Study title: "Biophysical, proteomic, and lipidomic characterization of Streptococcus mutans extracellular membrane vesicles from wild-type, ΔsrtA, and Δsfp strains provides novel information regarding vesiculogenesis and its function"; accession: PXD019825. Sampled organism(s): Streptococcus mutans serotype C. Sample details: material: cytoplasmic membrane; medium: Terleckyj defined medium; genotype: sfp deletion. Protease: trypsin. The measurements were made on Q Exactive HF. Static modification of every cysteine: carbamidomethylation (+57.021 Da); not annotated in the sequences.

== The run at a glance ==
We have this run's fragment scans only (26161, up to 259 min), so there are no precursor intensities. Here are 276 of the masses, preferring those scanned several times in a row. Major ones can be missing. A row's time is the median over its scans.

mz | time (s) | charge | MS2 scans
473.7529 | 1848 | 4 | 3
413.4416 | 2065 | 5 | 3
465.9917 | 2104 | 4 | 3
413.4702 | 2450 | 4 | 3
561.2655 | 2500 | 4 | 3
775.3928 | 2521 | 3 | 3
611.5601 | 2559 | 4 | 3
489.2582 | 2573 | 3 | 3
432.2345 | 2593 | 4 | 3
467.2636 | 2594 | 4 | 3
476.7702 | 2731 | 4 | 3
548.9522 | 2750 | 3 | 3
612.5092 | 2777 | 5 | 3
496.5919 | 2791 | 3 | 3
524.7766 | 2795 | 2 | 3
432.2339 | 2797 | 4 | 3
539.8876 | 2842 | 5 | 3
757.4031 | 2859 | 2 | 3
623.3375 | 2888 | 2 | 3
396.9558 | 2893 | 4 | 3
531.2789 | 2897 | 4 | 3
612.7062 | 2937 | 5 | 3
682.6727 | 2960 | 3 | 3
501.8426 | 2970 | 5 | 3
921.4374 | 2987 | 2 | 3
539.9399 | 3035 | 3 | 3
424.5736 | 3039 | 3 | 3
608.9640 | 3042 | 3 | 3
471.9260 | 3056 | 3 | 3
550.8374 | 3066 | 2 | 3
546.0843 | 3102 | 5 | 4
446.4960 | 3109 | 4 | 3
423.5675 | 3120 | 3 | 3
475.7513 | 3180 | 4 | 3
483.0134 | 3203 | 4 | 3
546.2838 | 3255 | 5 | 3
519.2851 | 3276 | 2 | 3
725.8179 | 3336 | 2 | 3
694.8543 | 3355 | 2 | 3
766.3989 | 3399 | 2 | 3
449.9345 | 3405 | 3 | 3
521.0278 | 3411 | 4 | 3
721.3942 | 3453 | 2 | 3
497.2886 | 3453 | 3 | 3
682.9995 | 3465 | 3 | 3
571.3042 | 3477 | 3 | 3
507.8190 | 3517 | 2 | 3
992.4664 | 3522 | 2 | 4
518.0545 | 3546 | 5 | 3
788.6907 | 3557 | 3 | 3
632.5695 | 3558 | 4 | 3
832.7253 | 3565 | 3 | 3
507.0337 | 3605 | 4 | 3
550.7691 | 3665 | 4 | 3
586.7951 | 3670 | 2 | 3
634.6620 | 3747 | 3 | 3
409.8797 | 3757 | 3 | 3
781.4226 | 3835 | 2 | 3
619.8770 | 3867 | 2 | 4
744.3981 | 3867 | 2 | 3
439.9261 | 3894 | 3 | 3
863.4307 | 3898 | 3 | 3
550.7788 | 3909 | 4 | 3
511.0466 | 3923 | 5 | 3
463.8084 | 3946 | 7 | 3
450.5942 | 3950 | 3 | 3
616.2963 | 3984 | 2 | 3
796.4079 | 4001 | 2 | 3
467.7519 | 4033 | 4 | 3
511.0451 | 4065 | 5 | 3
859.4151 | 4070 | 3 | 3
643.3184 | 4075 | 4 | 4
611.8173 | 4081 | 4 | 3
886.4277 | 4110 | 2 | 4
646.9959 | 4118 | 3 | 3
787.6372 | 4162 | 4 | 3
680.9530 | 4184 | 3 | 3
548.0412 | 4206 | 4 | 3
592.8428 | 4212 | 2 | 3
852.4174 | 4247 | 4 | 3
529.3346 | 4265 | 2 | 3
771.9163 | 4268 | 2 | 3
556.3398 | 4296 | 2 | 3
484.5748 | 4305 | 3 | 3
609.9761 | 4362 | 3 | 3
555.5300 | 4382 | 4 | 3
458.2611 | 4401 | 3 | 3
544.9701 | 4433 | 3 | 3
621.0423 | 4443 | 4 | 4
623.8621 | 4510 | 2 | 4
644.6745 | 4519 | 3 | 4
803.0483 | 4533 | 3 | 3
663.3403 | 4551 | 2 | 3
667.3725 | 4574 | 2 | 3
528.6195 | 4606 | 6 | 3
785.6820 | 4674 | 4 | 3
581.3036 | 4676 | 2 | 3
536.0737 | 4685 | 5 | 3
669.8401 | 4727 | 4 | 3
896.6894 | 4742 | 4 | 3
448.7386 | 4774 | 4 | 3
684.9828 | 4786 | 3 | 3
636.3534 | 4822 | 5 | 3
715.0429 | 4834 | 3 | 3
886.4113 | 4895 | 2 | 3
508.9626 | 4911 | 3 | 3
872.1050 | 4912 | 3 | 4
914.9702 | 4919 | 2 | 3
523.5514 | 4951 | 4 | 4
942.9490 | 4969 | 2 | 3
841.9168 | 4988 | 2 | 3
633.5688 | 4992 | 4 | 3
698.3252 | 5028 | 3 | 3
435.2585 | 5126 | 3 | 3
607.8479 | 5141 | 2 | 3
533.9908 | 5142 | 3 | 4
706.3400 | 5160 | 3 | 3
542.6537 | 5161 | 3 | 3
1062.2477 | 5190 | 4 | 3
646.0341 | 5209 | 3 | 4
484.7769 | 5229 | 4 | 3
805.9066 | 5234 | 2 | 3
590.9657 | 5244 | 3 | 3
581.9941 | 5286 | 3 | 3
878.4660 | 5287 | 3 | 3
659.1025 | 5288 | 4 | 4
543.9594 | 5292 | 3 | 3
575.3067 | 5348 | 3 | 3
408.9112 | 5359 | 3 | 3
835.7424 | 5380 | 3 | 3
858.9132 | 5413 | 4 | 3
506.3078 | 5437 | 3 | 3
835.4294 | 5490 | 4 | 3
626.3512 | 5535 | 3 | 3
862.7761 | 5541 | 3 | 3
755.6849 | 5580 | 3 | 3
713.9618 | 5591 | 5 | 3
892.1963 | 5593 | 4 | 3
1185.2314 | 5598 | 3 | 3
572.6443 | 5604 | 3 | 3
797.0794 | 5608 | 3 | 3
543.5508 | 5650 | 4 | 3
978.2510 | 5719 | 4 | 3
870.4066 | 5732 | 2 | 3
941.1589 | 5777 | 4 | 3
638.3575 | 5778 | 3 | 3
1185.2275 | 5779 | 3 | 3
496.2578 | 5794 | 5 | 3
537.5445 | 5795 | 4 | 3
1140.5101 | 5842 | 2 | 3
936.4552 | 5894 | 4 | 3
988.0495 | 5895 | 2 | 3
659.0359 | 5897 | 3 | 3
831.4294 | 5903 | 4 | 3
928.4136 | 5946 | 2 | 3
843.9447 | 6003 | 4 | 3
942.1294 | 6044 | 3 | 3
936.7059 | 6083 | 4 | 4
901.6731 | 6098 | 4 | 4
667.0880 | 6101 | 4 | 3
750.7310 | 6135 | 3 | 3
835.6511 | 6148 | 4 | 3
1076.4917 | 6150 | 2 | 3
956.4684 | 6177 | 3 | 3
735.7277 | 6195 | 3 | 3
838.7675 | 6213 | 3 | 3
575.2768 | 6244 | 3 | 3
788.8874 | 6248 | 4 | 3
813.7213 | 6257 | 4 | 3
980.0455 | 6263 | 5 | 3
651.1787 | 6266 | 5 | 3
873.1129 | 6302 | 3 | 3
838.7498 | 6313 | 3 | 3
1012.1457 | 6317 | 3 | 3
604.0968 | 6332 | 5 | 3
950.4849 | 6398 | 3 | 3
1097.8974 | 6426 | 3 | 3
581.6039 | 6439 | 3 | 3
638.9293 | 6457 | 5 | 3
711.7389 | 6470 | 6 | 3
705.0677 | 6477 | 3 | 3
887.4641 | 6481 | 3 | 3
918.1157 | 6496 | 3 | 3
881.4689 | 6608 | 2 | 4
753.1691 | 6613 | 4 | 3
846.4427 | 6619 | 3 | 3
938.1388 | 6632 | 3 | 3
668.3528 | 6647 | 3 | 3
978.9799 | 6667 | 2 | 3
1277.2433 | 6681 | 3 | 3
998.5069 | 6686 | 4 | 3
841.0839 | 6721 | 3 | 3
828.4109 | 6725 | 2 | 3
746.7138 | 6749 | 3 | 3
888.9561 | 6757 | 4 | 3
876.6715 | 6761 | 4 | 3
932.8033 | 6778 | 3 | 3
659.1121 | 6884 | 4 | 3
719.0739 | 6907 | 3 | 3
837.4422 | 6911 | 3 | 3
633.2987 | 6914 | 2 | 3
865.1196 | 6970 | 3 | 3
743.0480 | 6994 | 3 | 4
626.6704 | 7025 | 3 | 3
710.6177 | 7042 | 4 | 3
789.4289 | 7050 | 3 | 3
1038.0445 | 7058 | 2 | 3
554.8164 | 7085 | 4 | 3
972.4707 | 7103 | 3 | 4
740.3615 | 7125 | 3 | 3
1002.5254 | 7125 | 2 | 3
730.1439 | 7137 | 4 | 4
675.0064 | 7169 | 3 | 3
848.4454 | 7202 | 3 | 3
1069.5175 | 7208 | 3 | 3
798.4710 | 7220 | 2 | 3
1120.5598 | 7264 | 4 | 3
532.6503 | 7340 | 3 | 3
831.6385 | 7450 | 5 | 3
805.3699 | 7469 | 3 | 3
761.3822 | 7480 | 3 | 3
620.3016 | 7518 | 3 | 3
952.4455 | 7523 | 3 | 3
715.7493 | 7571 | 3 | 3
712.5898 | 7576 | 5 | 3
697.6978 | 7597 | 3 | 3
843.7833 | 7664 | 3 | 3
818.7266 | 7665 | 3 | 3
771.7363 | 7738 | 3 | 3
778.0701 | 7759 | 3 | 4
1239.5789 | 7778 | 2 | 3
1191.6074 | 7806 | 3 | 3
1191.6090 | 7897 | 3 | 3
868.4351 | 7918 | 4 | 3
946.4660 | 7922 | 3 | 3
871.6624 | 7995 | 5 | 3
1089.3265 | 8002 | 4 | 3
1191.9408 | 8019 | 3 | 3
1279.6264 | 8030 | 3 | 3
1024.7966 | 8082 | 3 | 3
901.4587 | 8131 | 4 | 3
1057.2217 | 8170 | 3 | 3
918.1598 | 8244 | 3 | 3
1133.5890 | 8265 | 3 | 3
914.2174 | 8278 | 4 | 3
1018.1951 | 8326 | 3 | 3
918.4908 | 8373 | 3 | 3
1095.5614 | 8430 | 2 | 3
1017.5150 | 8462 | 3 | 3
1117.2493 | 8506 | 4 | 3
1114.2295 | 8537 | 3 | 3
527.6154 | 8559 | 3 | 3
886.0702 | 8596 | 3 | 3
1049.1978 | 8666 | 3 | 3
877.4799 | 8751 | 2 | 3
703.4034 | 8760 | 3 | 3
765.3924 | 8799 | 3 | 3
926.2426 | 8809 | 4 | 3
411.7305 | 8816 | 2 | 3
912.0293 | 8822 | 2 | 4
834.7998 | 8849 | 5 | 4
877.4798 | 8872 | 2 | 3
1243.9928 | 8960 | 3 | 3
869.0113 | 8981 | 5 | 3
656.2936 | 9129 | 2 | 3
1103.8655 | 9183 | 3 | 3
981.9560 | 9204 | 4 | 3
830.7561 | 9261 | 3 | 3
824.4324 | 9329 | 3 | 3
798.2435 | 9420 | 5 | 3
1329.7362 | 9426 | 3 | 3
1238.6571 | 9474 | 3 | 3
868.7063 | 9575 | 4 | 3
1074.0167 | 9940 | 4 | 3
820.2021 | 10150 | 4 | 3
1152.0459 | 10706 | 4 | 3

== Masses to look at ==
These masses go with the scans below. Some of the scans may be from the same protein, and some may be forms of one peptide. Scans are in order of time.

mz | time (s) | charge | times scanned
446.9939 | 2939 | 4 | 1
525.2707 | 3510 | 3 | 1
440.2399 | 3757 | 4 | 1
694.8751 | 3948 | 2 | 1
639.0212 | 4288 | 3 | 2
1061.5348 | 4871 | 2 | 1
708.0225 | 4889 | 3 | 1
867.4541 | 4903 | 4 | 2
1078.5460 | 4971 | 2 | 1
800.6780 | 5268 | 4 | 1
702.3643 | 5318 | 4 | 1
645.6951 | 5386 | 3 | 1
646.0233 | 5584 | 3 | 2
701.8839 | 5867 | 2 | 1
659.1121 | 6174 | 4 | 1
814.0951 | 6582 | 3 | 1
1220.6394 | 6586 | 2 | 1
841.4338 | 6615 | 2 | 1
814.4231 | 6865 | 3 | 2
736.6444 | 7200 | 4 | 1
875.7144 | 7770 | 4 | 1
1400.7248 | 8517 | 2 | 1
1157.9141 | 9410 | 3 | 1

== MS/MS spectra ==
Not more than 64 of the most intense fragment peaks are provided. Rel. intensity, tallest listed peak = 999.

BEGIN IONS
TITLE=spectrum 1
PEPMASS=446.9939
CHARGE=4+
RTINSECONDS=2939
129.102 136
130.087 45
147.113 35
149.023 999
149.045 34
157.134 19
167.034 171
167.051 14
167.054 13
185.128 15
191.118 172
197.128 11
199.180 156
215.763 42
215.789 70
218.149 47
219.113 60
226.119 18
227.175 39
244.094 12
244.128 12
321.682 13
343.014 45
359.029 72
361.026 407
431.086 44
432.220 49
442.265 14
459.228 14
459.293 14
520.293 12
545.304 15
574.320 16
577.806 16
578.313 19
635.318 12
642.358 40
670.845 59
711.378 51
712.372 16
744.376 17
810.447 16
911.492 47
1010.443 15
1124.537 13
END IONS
Shortlist:
  LLAFADDKTVHDQLAK | very strong
Source protein: Alpha-1,4 glucan phosphorylase (glgP, A0AAX1K2T9)
Annotation:
m/z 129.102: y1-H2O
m/z 130.087: y1-NH3
m/z 147.113: y1
m/z 199.180: a2
m/z 218.149: y2
m/z 227.175: b2
m/z 442.265: y4-NH3
m/z 459.293: y4
m/z 520.293: y9^2+
m/z 574.320: y5
m/z 577.806: y10^2+
m/z 635.318: y11^2+
m/z 670.845: y12^2+
m/z 711.378: y6
m/z 744.376: y13^2+
m/z 810.447: y7
m/z 911.492: y8

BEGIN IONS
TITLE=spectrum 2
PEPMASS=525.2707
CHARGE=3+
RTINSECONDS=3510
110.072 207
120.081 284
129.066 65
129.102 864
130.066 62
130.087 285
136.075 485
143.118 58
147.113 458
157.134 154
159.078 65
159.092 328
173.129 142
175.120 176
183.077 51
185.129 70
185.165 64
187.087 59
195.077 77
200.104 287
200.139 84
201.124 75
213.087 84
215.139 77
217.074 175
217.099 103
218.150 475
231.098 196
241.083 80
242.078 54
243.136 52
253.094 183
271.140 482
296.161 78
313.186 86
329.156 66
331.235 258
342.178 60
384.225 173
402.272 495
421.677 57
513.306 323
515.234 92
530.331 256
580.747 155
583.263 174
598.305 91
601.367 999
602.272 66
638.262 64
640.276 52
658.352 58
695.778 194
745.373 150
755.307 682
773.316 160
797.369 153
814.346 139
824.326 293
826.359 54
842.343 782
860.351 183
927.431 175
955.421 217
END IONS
Shortlist:
  EEWRGDSLAQALAK | very strong
Source protein: 5'-nucleotidase C-terminal domain-containing protein (IGS65_002255, A0AAX1K3E7)
Annotation:
m/z 129.102: y1-H2O
m/z 130.087: y1-NH3
m/z 147.113: y1
m/z 157.134: internal LA-CO
m/z 159.092: immonium W
m/z 185.129: internal LA
m/z 200.104: internal AQ
m/z 200.139: y2-H2O
m/z 201.124: y2-NH3
m/z 218.150: y2
m/z 231.098: a2
m/z 241.083: b2-H2O
m/z 271.140: internal AQA
m/z 313.186: internal LAQ
m/z 329.156: internal RGD
m/z 331.235: y3
m/z 384.225: internal LAQA
m/z 402.272: y4
m/z 421.677: b7-H2O^2+
m/z 513.306: y5-NH3
m/z 515.234: internal WRGD
m/z 530.331: y5
m/z 583.263: b4-H2O
m/z 601.367: y6
m/z 640.276: b5-H2O
m/z 658.352: y12^2+
m/z 755.307: b6-H2O
m/z 773.316: b6
m/z 842.343: b7-H2O
m/z 860.351: b7
m/z 955.421: b8-H2O

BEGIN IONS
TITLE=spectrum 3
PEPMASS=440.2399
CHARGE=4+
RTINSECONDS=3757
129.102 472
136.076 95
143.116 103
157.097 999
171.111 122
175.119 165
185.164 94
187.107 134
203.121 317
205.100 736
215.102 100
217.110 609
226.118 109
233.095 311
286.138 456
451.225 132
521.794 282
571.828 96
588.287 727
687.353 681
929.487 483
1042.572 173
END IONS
Shortlist:
  TMVADVVINKVHFER | very strong
Source protein: NAD kinase (nadK, Q8DU98)
Annotation:
m/z 143.116: internal VA-CO
m/z 171.111: internal VA
m/z 175.119: y1
m/z 187.107: internal DV-CO
m/z 205.100: a2
m/z 215.102: internal DV
m/z 217.110: y3-H2O^2+
m/z 226.118: y3^2+
m/z 233.095: b2
m/z 286.138: y4-NH3^2+
m/z 451.225: y3
m/z 521.794: y8^2+
m/z 588.287: y4
m/z 687.353: y5
m/z 929.487: y7
m/z 1042.572: y8

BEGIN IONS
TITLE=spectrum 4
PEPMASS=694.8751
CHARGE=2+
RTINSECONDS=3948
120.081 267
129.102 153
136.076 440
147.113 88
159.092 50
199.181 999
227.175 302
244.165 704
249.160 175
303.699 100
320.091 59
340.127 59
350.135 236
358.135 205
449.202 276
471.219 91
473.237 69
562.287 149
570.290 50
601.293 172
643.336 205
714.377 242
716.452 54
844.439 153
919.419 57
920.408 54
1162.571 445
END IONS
Shortlist:
  IISDFVIQGGDPK | very strong
Source protein: Peptidyl-prolyl cis-trans isomerase (SMU_1631, Q8DSX6)
Annotation:
m/z 120.081: immonium F
m/z 129.102: y1-H2O
m/z 147.113: y1
m/z 199.181: a2
m/z 227.175: b2
m/z 244.165: y2
m/z 350.135: internal SDF
m/z 358.135: internal QGGD
m/z 449.202: internal SDFV
m/z 473.237: y5
m/z 601.293: y6
m/z 714.377: y7
m/z 1162.571: y11

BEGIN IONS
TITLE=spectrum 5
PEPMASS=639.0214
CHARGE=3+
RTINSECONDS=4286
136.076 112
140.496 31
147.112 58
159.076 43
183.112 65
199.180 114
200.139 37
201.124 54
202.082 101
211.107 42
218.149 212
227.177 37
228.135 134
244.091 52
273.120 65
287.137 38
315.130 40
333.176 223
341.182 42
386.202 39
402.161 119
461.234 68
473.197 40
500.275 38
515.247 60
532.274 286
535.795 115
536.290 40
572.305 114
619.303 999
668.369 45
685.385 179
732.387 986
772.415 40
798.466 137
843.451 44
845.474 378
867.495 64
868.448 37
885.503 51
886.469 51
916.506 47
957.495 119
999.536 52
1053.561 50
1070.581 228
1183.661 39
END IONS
Shortlist:
  LNSKEILSNALISAQDAK | very strong
Source protein: 5'-nucleotidase C-terminal domain-containing protein (IGS65_002255, A0AAX1K3E7)
Annotation:
m/z 147.112: y1
m/z 159.076: internal SA
m/z 199.180: internal IL-CO
m/z 200.139: a2
m/z 201.124: y2-NH3
m/z 202.082: internal NS
m/z 211.107: b2-NH3
m/z 218.149: y2
m/z 227.177: internal IL
m/z 228.135: b2
m/z 244.091: internal QD
m/z 273.120: internal SNA
m/z 315.130: internal AQD
m/z 333.176: y3
m/z 386.202: internal LSNA
m/z 402.161: internal SAQD
m/z 461.234: y4
m/z 500.275: b9^2+
m/z 515.247: y5-NH3
m/z 532.274: y5
m/z 535.795: b10^2+
m/z 572.305: b5
m/z 619.303: y6
m/z 685.385: b6
m/z 732.387: y7
m/z 798.466: b7
m/z 845.474: y8
m/z 867.495: b8-H2O
m/z 885.503: b8
m/z 916.506: y9
m/z 999.536: b9
m/z 1053.561: b10-NH3
m/z 1070.581: b10
m/z 1183.661: b11

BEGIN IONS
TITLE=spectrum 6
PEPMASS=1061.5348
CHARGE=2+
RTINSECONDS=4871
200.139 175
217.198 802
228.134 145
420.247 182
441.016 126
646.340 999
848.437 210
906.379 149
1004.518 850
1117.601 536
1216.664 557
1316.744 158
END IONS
Shortlist:
  NIDGDEYVVIGVTTPETATK | strong
Source protein: 5'-nucleotidase C-terminal domain-containing protein (IGS65_002255, A0AAX1K3E7)
Annotation:
m/z 200.139: a2
m/z 228.134: b2
m/z 420.247: y4
m/z 646.340: y6
m/z 848.437: y8
m/z 906.379: b8
m/z 1004.518: y10
m/z 1117.601: y11
m/z 1216.664: y12

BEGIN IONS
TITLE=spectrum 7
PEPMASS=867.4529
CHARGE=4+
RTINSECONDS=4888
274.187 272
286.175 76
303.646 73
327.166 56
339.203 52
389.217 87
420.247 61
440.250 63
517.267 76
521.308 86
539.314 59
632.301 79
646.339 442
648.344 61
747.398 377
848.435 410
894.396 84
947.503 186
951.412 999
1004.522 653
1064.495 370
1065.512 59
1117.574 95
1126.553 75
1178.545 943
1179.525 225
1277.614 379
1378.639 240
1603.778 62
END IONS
Relative to scan 6, this peptide measures about 1344.73 Da heavier. The peaks in common include that scan's y4, y6, y8 and y10.
Shortlist:
  LFQASTVIDKNKNIDGDEYVVIGVTTPETATK | strong
Source protein: 5'-nucleotidase C-terminal domain-containing protein (IGS65_002255, A0AAX1K3E7)
Annotation:
m/z 389.217: b3
m/z 420.247: y4
m/z 646.339: y6
m/z 747.398: b7
m/z 848.435: y8
m/z 947.503: y9
m/z 1004.522: y10
Probable co-eluting peptide: LATATVNLGFDDQDVR [z=2] - y2 274.187, b3 286.175, y5 632.301, y7 894.396, y8 951.412, y9 1064.495, y10 1178.545, y11 1277.614

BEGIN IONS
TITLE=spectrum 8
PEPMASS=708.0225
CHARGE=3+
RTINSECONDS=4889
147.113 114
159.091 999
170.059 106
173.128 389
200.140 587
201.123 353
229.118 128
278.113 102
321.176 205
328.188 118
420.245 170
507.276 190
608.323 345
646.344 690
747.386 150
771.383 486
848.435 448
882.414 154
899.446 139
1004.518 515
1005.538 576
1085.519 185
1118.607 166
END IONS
The same neutral mass as scan 6, at another charge and at about the same time. Shared peaks include scan 6's y4, y6, y8 and y10.
Shortlist:
  NIDGDEYVVIGVTTPETATK | strong
Source protein: 5'-nucleotidase C-terminal domain-containing protein (IGS65_002255, A0AAX1K3E7)
Annotation:
m/z 147.113: y1
m/z 200.140: a2
m/z 420.245: y4
m/z 646.344: y6
m/z 747.386: y7
m/z 848.435: y8
m/z 1004.518: y10

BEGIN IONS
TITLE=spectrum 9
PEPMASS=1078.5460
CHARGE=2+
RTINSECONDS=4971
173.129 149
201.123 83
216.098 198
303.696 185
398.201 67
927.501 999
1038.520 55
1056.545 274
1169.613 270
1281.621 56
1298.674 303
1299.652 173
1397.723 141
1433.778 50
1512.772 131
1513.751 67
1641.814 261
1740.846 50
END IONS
Shortlist:
  SISQVEDVELEPSLGNGGLGR | strong
Source protein: Alpha-1,4 glucan phosphorylase (glgP, A0AAX1K2T9)
Annotation:
m/z 173.129: a2
m/z 201.123: b2
m/z 216.098: internal SQ
m/z 398.201: b4-H2O
m/z 927.501: y10
m/z 1038.520: y11-H2O
m/z 1056.545: y11
m/z 1169.613: y12
m/z 1281.621: y13-NH3
m/z 1298.674: y13
m/z 1397.723: y14
m/z 1512.772: y15
m/z 1641.814: y16
m/z 1740.846: y17

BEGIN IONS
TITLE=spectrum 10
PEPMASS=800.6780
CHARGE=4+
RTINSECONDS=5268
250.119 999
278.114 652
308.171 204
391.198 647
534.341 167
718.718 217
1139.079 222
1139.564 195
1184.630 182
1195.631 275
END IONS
Shortlist:
  NYIILGHLGVDTTTKEEWRGDSLAQALAK | weak
Source protein: 5'-nucleotidase C-terminal domain-containing protein (IGS65_002255, A0AAX1K3E7), if the peptide is right
Annotation:
m/z 250.119: a2
m/z 278.114: b2
m/z 308.171: internal LGH
m/z 391.198: b3
m/z 1195.631: b11

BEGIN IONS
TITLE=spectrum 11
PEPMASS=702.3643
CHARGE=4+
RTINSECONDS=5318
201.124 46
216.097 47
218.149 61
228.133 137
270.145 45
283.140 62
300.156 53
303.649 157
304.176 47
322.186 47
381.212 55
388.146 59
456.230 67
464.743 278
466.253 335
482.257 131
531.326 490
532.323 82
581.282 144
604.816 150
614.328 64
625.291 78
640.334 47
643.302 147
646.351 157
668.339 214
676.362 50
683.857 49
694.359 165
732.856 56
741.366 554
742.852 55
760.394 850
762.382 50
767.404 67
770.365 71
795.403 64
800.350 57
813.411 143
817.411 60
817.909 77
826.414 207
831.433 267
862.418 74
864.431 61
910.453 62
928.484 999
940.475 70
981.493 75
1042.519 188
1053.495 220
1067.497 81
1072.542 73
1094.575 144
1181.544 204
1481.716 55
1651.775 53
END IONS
Shortlist:
  SSLKDIEHAINASDIGINPANDGSVIR | very strong
Source protein: Ribosome-recycling factor (frr, Q8DSY2)
Annotation:
m/z 201.124: internal SL
m/z 228.133: internal IN
m/z 270.145: b3-H2O
m/z 283.140: internal NPA
m/z 322.186: internal HAI
m/z 388.146: internal NASD
m/z 456.230: b13^3+
m/z 464.743: y9^2+
m/z 482.257: b9-H2O^2+
m/z 531.326: y5
m/z 604.816: b11^2+
m/z 640.334: b12^2+
m/z 646.351: y6
m/z 683.857: b13^2+
m/z 732.856: b14-NH3^2+
m/z 741.366: b14^2+
m/z 760.394: y7
m/z 813.411: y8-H2O
m/z 817.411: b16-H2O^2+
m/z 817.909: b16-NH3^2+
m/z 826.414: b16^2+
m/z 831.433: y8
m/z 910.453: b8
m/z 928.484: y9
m/z 940.475: y19-NH3^2+
m/z 981.493: b9
m/z 1042.519: y10
m/z 1072.542: b21-NH3^2+
m/z 1094.575: b10
m/z 1481.716: b14

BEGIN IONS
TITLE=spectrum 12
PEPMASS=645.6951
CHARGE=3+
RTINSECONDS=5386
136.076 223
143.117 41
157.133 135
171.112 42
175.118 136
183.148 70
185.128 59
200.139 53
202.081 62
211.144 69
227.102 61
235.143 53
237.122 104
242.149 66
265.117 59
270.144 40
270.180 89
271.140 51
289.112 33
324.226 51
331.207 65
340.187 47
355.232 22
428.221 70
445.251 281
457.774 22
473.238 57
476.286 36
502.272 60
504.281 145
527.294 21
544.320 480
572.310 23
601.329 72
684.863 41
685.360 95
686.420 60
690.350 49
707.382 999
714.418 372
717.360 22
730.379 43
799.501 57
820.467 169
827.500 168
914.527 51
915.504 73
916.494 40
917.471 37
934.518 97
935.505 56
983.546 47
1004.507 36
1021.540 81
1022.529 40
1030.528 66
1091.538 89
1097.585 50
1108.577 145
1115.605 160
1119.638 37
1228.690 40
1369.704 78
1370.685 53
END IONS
Shortlist:
  KLDFPIISSNIYVNGVR | very strong
Source protein: 5'-nucleotidase C-terminal domain-containing protein (IGS65_002255, A0AAX1K3E7)
Annotation:
m/z 136.076: immonium Y
m/z 175.118: y1
m/z 183.148: internal PI-CO
m/z 202.081: internal SN
m/z 211.144: internal PI
m/z 271.140: internal VNG
m/z 289.112: internal SSN
m/z 324.226: internal PII
m/z 331.207: y3
m/z 340.187: b3-NH3
m/z 428.221: y4-NH3
m/z 445.251: y4
m/z 457.774: b8^2+
m/z 473.238: internal LDFP
m/z 476.286: a4
m/z 502.272: y9-H2O^2+
m/z 504.281: b4
m/z 527.294: y5-NH3
m/z 544.320: y5
m/z 601.329: b5
m/z 686.420: a6
m/z 690.350: y6-NH3
m/z 707.382: y6
m/z 714.418: b6
m/z 799.501: a7
m/z 820.467: y7
m/z 827.500: b7
m/z 914.527: b8
m/z 983.546: b9-H2O
m/z 1004.507: y9-NH3
m/z 1021.540: y9
m/z 1091.538: y10-NH3
m/z 1108.577: y10
m/z 1115.605: b10
m/z 1228.690: b11

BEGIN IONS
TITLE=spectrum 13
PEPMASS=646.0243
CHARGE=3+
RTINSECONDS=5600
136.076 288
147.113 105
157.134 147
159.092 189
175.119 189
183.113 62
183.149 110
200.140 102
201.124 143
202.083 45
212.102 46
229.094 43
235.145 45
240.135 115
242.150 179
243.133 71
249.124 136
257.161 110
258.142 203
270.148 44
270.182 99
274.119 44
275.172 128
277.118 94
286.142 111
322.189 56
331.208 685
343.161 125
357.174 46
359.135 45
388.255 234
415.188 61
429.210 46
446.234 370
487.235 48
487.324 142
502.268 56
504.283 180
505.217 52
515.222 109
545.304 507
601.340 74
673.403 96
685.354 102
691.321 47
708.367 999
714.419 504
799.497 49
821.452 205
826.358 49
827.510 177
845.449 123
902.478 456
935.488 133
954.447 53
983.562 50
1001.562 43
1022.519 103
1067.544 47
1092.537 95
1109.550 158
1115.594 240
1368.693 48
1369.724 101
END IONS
Compared with scan 12, the neutral mass is about 0.99 Da heavier. Shared peaks include that scan's b4, b5, b6, b7, b10, y1 and y3. Moved by the same mass: scan 12's y4 to 446.234, y5 to 545.304, y6 to 708.367, y7 to 821.452, y9 to 1022.519.
Shortlist:
  KLDFPIISSNIYVN(deam)GVR | very strong
Source protein: 5'-nucleotidase C-terminal domain-containing protein (IGS65_002255, A0AAX1K3E7)
Annotation:
m/z 136.076: immonium Y
m/z 175.119: y1
m/z 183.113: internal IS-H2O
m/z 201.124: internal IS
m/z 202.083: internal SN
m/z 257.161: y2-NH3
m/z 331.208: y3
m/z 429.210: y4-NH3
m/z 446.234: y4
m/z 504.283: b4
m/z 545.304: y5
m/z 601.340: b5
m/z 708.367: y6
m/z 714.419: b6
m/z 821.452: y7
m/z 827.510: b7
m/z 935.488: y8
m/z 983.562: b9-H2O
m/z 1001.562: b9
m/z 1022.519: y9
m/z 1092.537: y10-NH3
m/z 1109.550: y10
m/z 1115.594: b10

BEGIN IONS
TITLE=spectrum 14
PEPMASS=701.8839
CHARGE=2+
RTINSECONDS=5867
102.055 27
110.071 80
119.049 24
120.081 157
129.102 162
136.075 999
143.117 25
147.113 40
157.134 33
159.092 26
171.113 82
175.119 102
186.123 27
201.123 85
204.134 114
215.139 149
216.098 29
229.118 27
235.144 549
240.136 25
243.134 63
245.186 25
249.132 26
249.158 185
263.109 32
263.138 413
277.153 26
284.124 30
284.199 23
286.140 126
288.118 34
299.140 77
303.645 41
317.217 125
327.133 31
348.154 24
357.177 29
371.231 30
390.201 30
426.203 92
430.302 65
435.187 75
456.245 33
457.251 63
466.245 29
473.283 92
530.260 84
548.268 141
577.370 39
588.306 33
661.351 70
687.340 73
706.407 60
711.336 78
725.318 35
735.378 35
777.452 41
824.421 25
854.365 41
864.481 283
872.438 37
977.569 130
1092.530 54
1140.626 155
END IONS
Shortlist:
  VYYISAEFLIGK | very strong
Source protein: Alpha-1,4 glucan phosphorylase (glgP, A0AAX1K2T9)
Annotation:
m/z 102.055: immonium E
m/z 120.081: immonium F
m/z 129.102: y1-H2O
m/z 136.075: immonium Y
m/z 143.117: internal IG-CO
m/z 147.113: y1
m/z 171.113: internal IG
m/z 186.123: y2-H2O
m/z 201.123: internal IS
m/z 204.134: y2
m/z 235.144: a2
m/z 249.158: internal YI-CO
m/z 263.138: b2
m/z 277.153: internal YI
m/z 284.199: internal LIG
m/z 288.118: internal SAE
m/z 299.140: internal YY-CO
m/z 317.217: y3
m/z 327.133: internal YY
m/z 348.154: internal AEF
m/z 390.201: internal EFL
m/z 426.203: b3
m/z 430.302: y4
m/z 435.187: internal SAEF
m/z 577.370: y5
m/z 706.407: y6
m/z 777.452: y7
m/z 864.481: y8
m/z 977.569: y9
m/z 1140.626: y10

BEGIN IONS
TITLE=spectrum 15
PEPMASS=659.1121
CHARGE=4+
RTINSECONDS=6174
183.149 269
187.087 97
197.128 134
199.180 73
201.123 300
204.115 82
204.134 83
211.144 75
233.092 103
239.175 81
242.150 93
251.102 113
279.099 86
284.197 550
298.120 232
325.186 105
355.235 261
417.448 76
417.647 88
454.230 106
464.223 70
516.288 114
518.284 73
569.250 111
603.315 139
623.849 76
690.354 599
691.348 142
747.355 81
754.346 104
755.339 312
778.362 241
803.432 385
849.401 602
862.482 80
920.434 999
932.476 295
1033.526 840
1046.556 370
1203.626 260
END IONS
Shortlist:
  SLGGAVLHPTIEALQLTEISSLNNR | strong
Source protein: NAD kinase (nadK, Q8DU98)
Annotation:
m/z 201.123: b2
m/z 284.197: internal AVL
m/z 355.235: internal LQL
m/z 516.288: y4
m/z 603.315: y5
m/z 623.849: b13^2+
m/z 690.354: y6
m/z 803.432: y7
m/z 932.476: y8
m/z 1033.526: y9

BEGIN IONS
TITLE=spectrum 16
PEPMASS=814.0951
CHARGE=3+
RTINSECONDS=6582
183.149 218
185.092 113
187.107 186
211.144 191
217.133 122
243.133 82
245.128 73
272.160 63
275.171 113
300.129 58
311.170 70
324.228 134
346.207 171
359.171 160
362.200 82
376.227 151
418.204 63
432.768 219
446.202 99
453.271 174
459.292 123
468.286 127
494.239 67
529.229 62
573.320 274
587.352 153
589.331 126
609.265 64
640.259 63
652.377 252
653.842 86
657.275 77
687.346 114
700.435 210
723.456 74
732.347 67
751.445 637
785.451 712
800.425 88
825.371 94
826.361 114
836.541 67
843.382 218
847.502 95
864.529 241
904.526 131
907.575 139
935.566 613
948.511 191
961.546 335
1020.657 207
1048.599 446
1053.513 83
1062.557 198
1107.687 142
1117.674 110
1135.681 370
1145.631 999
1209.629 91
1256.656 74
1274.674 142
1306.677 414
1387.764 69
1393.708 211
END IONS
Shortlist:
  SVLDENGQPLLEPSGGFLQIAGAK | very strong
Source protein: a variant or close relative of 5'-nucleotidase C-terminal domain-containing protein (IGS65_002255, A0AAX1K3E7)
Annotation:
m/z 187.107: b2
m/z 275.171: y3
m/z 300.129: internal NGQ
m/z 324.228: internal PLL
m/z 346.207: y4
m/z 446.202: internal PSGGF
m/z 453.271: internal PLLE
m/z 459.292: y5
m/z 573.320: y12^2+
m/z 587.352: y6
m/z 700.435: y7
m/z 825.371: b8-H2O
m/z 826.361: b8-NH3
m/z 843.382: b8
m/z 847.502: y8
m/z 904.526: y9
m/z 961.546: y10
m/z 1053.513: b10
m/z 1145.631: y12
m/z 1256.656: y13-H2O
m/z 1274.674: y13
m/z 1387.764: y14
Probable co-eluting peptide: REPVGLVLAISPFNYPVNLAGSK [z=3] - y4 362.200, y6 589.331, b6 652.377, b7 751.445, y8 785.451, b8 864.529, b9 935.566, y9 948.511, y10 1062.557, b11 1135.681, y11 1209.629, y12 1306.677, y13 1393.708

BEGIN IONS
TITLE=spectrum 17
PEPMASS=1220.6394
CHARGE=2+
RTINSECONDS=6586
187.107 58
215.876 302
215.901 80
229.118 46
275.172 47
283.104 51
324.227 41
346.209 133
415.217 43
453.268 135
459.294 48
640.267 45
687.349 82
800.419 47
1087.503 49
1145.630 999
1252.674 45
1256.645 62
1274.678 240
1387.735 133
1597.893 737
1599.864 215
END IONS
The same neutral mass as scan 16, at another charge and at about the same time. Recurring here: that scan's b2, y3, y4, y5, y12 and y13.
Shortlist:
  SVLDENGQPLLEPSGGFLQIAGAK | strong
Source protein: a variant or close relative of 5'-nucleotidase C-terminal domain-containing protein (IGS65_002255, A0AAX1K3E7)
Annotation:
m/z 187.107: b2
m/z 229.118: internal LD
m/z 275.172: y3
m/z 324.227: internal PLL
m/z 346.209: y4
m/z 415.217: b4
m/z 453.268: internal PLLE
m/z 459.294: y5
m/z 1145.630: y12
m/z 1274.678: y13
m/z 1597.893: y16

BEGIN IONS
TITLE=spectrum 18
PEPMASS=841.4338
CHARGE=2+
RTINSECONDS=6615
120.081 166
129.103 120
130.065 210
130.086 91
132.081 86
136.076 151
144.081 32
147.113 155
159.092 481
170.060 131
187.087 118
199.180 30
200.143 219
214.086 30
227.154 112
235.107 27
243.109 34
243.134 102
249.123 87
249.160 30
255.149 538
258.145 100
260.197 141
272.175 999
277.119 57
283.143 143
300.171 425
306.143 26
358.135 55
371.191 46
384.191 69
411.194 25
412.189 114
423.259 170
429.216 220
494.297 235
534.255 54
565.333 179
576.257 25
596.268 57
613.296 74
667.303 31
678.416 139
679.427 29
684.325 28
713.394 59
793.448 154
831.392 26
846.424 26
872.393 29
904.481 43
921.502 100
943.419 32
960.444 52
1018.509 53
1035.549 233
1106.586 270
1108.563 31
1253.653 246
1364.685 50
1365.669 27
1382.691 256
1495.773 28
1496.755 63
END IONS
Shortlist:
  WLEFANQDLAAYIK | very strong
Source protein: Alpha-1,4 glucan phosphorylase (glgP, A0AAX1K2T9)
Annotation:
m/z 120.081: immonium F
m/z 129.103: y1-H2O
m/z 130.086: y1-NH3
m/z 136.076: immonium Y
m/z 147.113: y1
m/z 159.092: immonium W
m/z 235.107: internal AY
m/z 243.109: internal NQ
m/z 243.134: internal LE
m/z 249.123: internal EF-CO
m/z 260.197: y2
m/z 272.175: a2
m/z 277.119: internal EF
m/z 300.171: b2
m/z 306.143: internal AAY
m/z 358.135: internal NQD
m/z 371.191: internal DLAA
m/z 423.259: y3
m/z 429.216: b3
m/z 494.297: y4
m/z 565.333: y5
m/z 678.416: y6
m/z 793.448: y7
m/z 872.393: b7-NH3
m/z 904.481: y8-NH3
m/z 921.502: y8
m/z 1018.509: y9-NH3
m/z 1035.549: y9
m/z 1106.586: y10
m/z 1253.653: y11
m/z 1364.685: y12-H2O
m/z 1365.669: y12-NH3
m/z 1382.691: y12
m/z 1495.773: y13

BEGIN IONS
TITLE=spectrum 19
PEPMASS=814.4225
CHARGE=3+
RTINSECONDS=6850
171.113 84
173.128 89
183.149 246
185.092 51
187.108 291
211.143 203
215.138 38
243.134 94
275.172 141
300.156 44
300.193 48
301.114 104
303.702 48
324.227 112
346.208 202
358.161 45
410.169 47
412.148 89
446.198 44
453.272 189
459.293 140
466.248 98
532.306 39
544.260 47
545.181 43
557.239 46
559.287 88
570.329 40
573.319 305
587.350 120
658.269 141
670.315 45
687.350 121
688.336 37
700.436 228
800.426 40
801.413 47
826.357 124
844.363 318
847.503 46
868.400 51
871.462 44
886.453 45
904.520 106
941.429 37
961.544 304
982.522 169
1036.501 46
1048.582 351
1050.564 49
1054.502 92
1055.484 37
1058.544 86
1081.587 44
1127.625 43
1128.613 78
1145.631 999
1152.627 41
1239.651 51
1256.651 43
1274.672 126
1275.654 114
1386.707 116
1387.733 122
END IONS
Against scan 17, this peptide measures about 0.98 Da heavier. The peaks in common include that scan's b2, y3, y4, y5, y12 and y13.
Shortlist:
  SVLDEN(deam)GQPLLEPSGGFLQIAGAK | strong
  SVLDENGQ(deam)PLLEPSGGFLQIAGAK | very weak
Source protein: a variant or close relative of 5'-nucleotidase C-terminal domain-containing protein (IGS65_002255, A0AAX1K3E7)
Annotation for the leading candidate:
m/z 183.149: internal PL-CO
m/z 185.092: internal PS
m/z 187.108: b2
m/z 211.143: internal PL
m/z 215.138: internal LE-CO
m/z 243.134: internal LE
m/z 275.172: y3
m/z 300.193: b3
m/z 301.114: internal N(deam)GQ
m/z 324.227: internal PLL
m/z 346.208: y4
m/z 358.161: internal LDE
m/z 453.272: internal PLLE
m/z 459.293: y5
m/z 544.260: b5
m/z 559.287: internal PSGGFL
m/z 570.329: y6-NH3
m/z 573.319: y12^2+
m/z 587.350: y6
m/z 700.436: y7
m/z 826.357: b8-H2O
m/z 844.363: b8
m/z 847.503: y8
m/z 904.520: y9
m/z 941.429: b9
m/z 961.544: y10
m/z 1036.501: b10-H2O
m/z 1048.582: y11
m/z 1054.502: b10
m/z 1127.625: y12-H2O
m/z 1128.613: y12-NH3
m/z 1145.631: y12
m/z 1256.651: y13-H2O
m/z 1274.672: y13

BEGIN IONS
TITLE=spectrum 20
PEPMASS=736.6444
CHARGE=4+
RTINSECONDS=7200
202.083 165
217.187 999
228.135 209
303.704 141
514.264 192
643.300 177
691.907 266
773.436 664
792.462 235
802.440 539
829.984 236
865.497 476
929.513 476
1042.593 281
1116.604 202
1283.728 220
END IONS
Shortlist:
  TGQNLEQLSNEAIYVQLLHFVKEAAK | strong
Source protein: Alpha-1,4 glucan phosphorylase (glgP, A0AAX1K2T9)
Annotation:
m/z 202.083: internal SN
m/z 228.135: internal NL
m/z 514.264: b5
m/z 643.300: b6
m/z 691.907: y12^2+
m/z 773.436: y13^2+
m/z 792.462: y7
m/z 829.984: y14^2+
m/z 865.497: y15^2+
m/z 929.513: y8
m/z 1042.593: y9
m/z 1283.728: y11

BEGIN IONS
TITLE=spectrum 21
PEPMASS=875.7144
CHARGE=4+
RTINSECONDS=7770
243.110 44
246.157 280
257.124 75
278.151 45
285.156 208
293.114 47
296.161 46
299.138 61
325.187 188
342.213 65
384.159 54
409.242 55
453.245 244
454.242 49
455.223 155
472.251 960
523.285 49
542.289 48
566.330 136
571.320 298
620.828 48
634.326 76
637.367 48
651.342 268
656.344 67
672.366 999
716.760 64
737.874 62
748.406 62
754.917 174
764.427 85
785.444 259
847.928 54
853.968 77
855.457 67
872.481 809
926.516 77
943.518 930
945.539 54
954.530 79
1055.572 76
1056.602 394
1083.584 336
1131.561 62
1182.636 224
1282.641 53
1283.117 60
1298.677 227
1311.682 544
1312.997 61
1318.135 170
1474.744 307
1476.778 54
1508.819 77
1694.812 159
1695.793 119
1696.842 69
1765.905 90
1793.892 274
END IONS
Shortlist:
  ANASLLDRIEVEYYGVPTPLNQLASITVPEAR | very strong
Source protein: Ribosome-recycling factor (frr, Q8DSY2)
Annotation:
m/z 246.157: y2
m/z 257.124: b3
m/z 325.187: internal PLN
m/z 409.242: internal PTPL
m/z 453.245: internal PLNQ
m/z 454.242: y4-H2O
m/z 455.223: y4-NH3
m/z 472.251: y4
m/z 523.285: internal PTPLN
m/z 542.289: b10^2+
m/z 566.330: internal PLNQL
m/z 571.320: y5
m/z 637.367: internal PLNQLA
m/z 651.342: internal PTPLNQ
m/z 656.344: b12^2+
m/z 672.366: y6
m/z 737.874: b13^2+
m/z 754.917: y14^2+
m/z 785.444: y7
m/z 847.928: b15^2+
m/z 853.968: y16^2+
m/z 855.457: y8-NH3
m/z 872.481: y8
m/z 943.518: y9
m/z 954.530: b9
m/z 1055.572: a10
m/z 1056.602: y10
m/z 1083.584: b10
m/z 1182.636: b11
m/z 1298.677: y12
m/z 1311.682: b12
m/z 1474.744: b13
m/z 1508.819: y14
m/z 1694.812: b15
m/z 1765.905: a16
m/z 1793.892: b16

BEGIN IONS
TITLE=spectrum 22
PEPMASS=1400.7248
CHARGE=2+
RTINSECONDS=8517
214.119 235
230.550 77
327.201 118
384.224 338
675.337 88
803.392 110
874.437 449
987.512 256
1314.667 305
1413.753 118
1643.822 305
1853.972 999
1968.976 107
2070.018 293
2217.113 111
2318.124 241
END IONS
Shortlist:
  NVLGVTFTDPITEVNNVIAQTEAQAR | very strong
Source protein: 5'-nucleotidase C-terminal domain-containing protein (IGS65_002255, A0AAX1K3E7)
Annotation:
m/z 214.119: b2
m/z 327.201: b3
m/z 384.224: b4
m/z 675.337: y6
m/z 803.392: y7
m/z 874.437: y8
m/z 987.512: y9
m/z 1314.667: y12
m/z 1413.753: y13
m/z 1643.822: y15
m/z 1853.972: y17
m/z 1968.976: y18
m/z 2070.018: y19
m/z 2217.113: y20
m/z 2318.124: y21

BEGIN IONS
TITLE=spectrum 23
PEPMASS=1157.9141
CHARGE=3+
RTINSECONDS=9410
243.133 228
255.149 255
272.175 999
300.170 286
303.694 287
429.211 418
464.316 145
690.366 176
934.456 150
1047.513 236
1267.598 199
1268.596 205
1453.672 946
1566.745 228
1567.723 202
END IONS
Shortlist:
  WLEFANQDLAAYIKELIGEGYLEDATELEK | weak
Source protein: Alpha-1,4 glucan phosphorylase (glgP, A0AAX1K2T9), if the peptide is right
Annotation:
m/z 243.133: internal LE
m/z 272.175: a2
m/z 300.170: b2
m/z 429.211: b3
m/z 690.366: y6
m/z 1047.513: y9
m/z 1267.598: y11
m/z 1268.596: y11 M+1
m/z 1453.672: y13
m/z 1566.745: y14

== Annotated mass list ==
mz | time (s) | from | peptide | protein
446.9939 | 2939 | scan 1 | LLAFADDKTVHDQLAK | glgP
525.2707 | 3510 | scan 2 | EEWRGDSLAQALAK | 5'-nucleotidase C-terminal domain-containing protein (A0AAX1K3E7)
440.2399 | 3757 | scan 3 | TMVADVVINKVHFER | nadK
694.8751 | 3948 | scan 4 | IISDFVIQGGDPK | Peptidyl-prolyl cis-trans isomerase (Q8DSX6)
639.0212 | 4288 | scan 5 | LNSKEILSNALISAQDAK | 5'-nucleotidase C-terminal domain-containing protein (A0AAX1K3E7)
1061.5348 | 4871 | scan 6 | NIDGDEYVVIGVTTPETATK | 5'-nucleotidase C-terminal domain-containing protein (A0AAX1K3E7)
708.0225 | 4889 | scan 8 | NIDGDEYVVIGVTTPETATK | 5'-nucleotidase C-terminal domain-containing protein (A0AAX1K3E7)
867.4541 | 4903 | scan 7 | LFQASTVIDKNKNIDGDEYVVIGVTTPETATK | 5'-nucleotidase C-terminal domain-containing protein (A0AAX1K3E7)
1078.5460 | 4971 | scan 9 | SISQVEDVELEPSLGNGGLGR | glgP
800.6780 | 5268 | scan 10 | NYIILGHLGVDTTTKEEWRGDSLAQALAK (uncertain) | 5'-nucleotidase C-terminal domain-containing protein (A0AAX1K3E7), if the peptide is right
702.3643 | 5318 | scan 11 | SSLKDIEHAINASDIGINPANDGSVIR | frr
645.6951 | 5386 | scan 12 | KLDFPIISSNIYVNGVR | 5'-nucleotidase C-terminal domain-containing protein (A0AAX1K3E7)
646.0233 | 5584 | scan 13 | KLDFPIISSNIYVN(deam)GVR | 5'-nucleotidase C-terminal domain-containing protein (A0AAX1K3E7)
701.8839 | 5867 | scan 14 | VYYISAEFLIGK | glgP
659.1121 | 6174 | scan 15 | SLGGAVLHPTIEALQLTEISSLNNR | nadK
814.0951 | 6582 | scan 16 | SVLDENGQPLLEPSGGFLQIAGAK | a variant or close relative of 5'-nucleotidase C-terminal domain-containing protein (A0AAX1K3E7)
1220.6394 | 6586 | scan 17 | SVLDENGQPLLEPSGGFLQIAGAK | a variant or close relative of 5'-nucleotidase C-terminal domain-containing protein (A0AAX1K3E7)
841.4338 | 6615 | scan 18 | WLEFANQDLAAYIK | glgP
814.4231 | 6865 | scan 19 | SVLDEN(deam)GQPLLEPSGGFLQIAGAK (site uncertain) | a variant or close relative of 5'-nucleotidase C-terminal domain-containing protein (A0AAX1K3E7)
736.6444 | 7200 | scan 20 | TGQNLEQLSNEAIYVQLLHFVKEAAK | glgP
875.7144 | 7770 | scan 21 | ANASLLDRIEVEYYGVPTPLNQLASITVPEAR | frr
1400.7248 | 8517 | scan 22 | NVLGVTFTDPITEVNNVIAQTEAQAR | 5'-nucleotidase C-terminal domain-containing protein (A0AAX1K3E7)
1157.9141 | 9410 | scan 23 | WLEFANQDLAAYIKELIGEGYLEDATELEK (uncertain) | glgP, if the peptide is right

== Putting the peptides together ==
- Scans 1, 9, 14, 18 and 20: 5 peptides of Alpha-1,4 glucan phosphorylase (glgP, A0AAX1K2T9). These scans cover residues 16-41, 52-63, 88-108, 420-433 and 450-465 of its 758 residues. Scan 23 may belong here too.
- Scans 2, 5, 6, 7, 8, 12, 13, 16, 17, 19 and 22: 7 peptides of 5'-nucleotidase C-terminal domain-containing protein (IGS65_002255, A0AAX1K3E7) or of its close relatives. Scan 10 may belong here too.
- Scans 3 and 15: 2 peptides of NAD kinase (nadK, Q8DU98). These scans cover residues 141-155 and 175-199 of its 277 residues.
- Scans 11 and 21: 2 peptides of Ribosome-recycling factor (frr, Q8DSY2). These scans cover residues 32-63 and 73-99 of its 185 residues.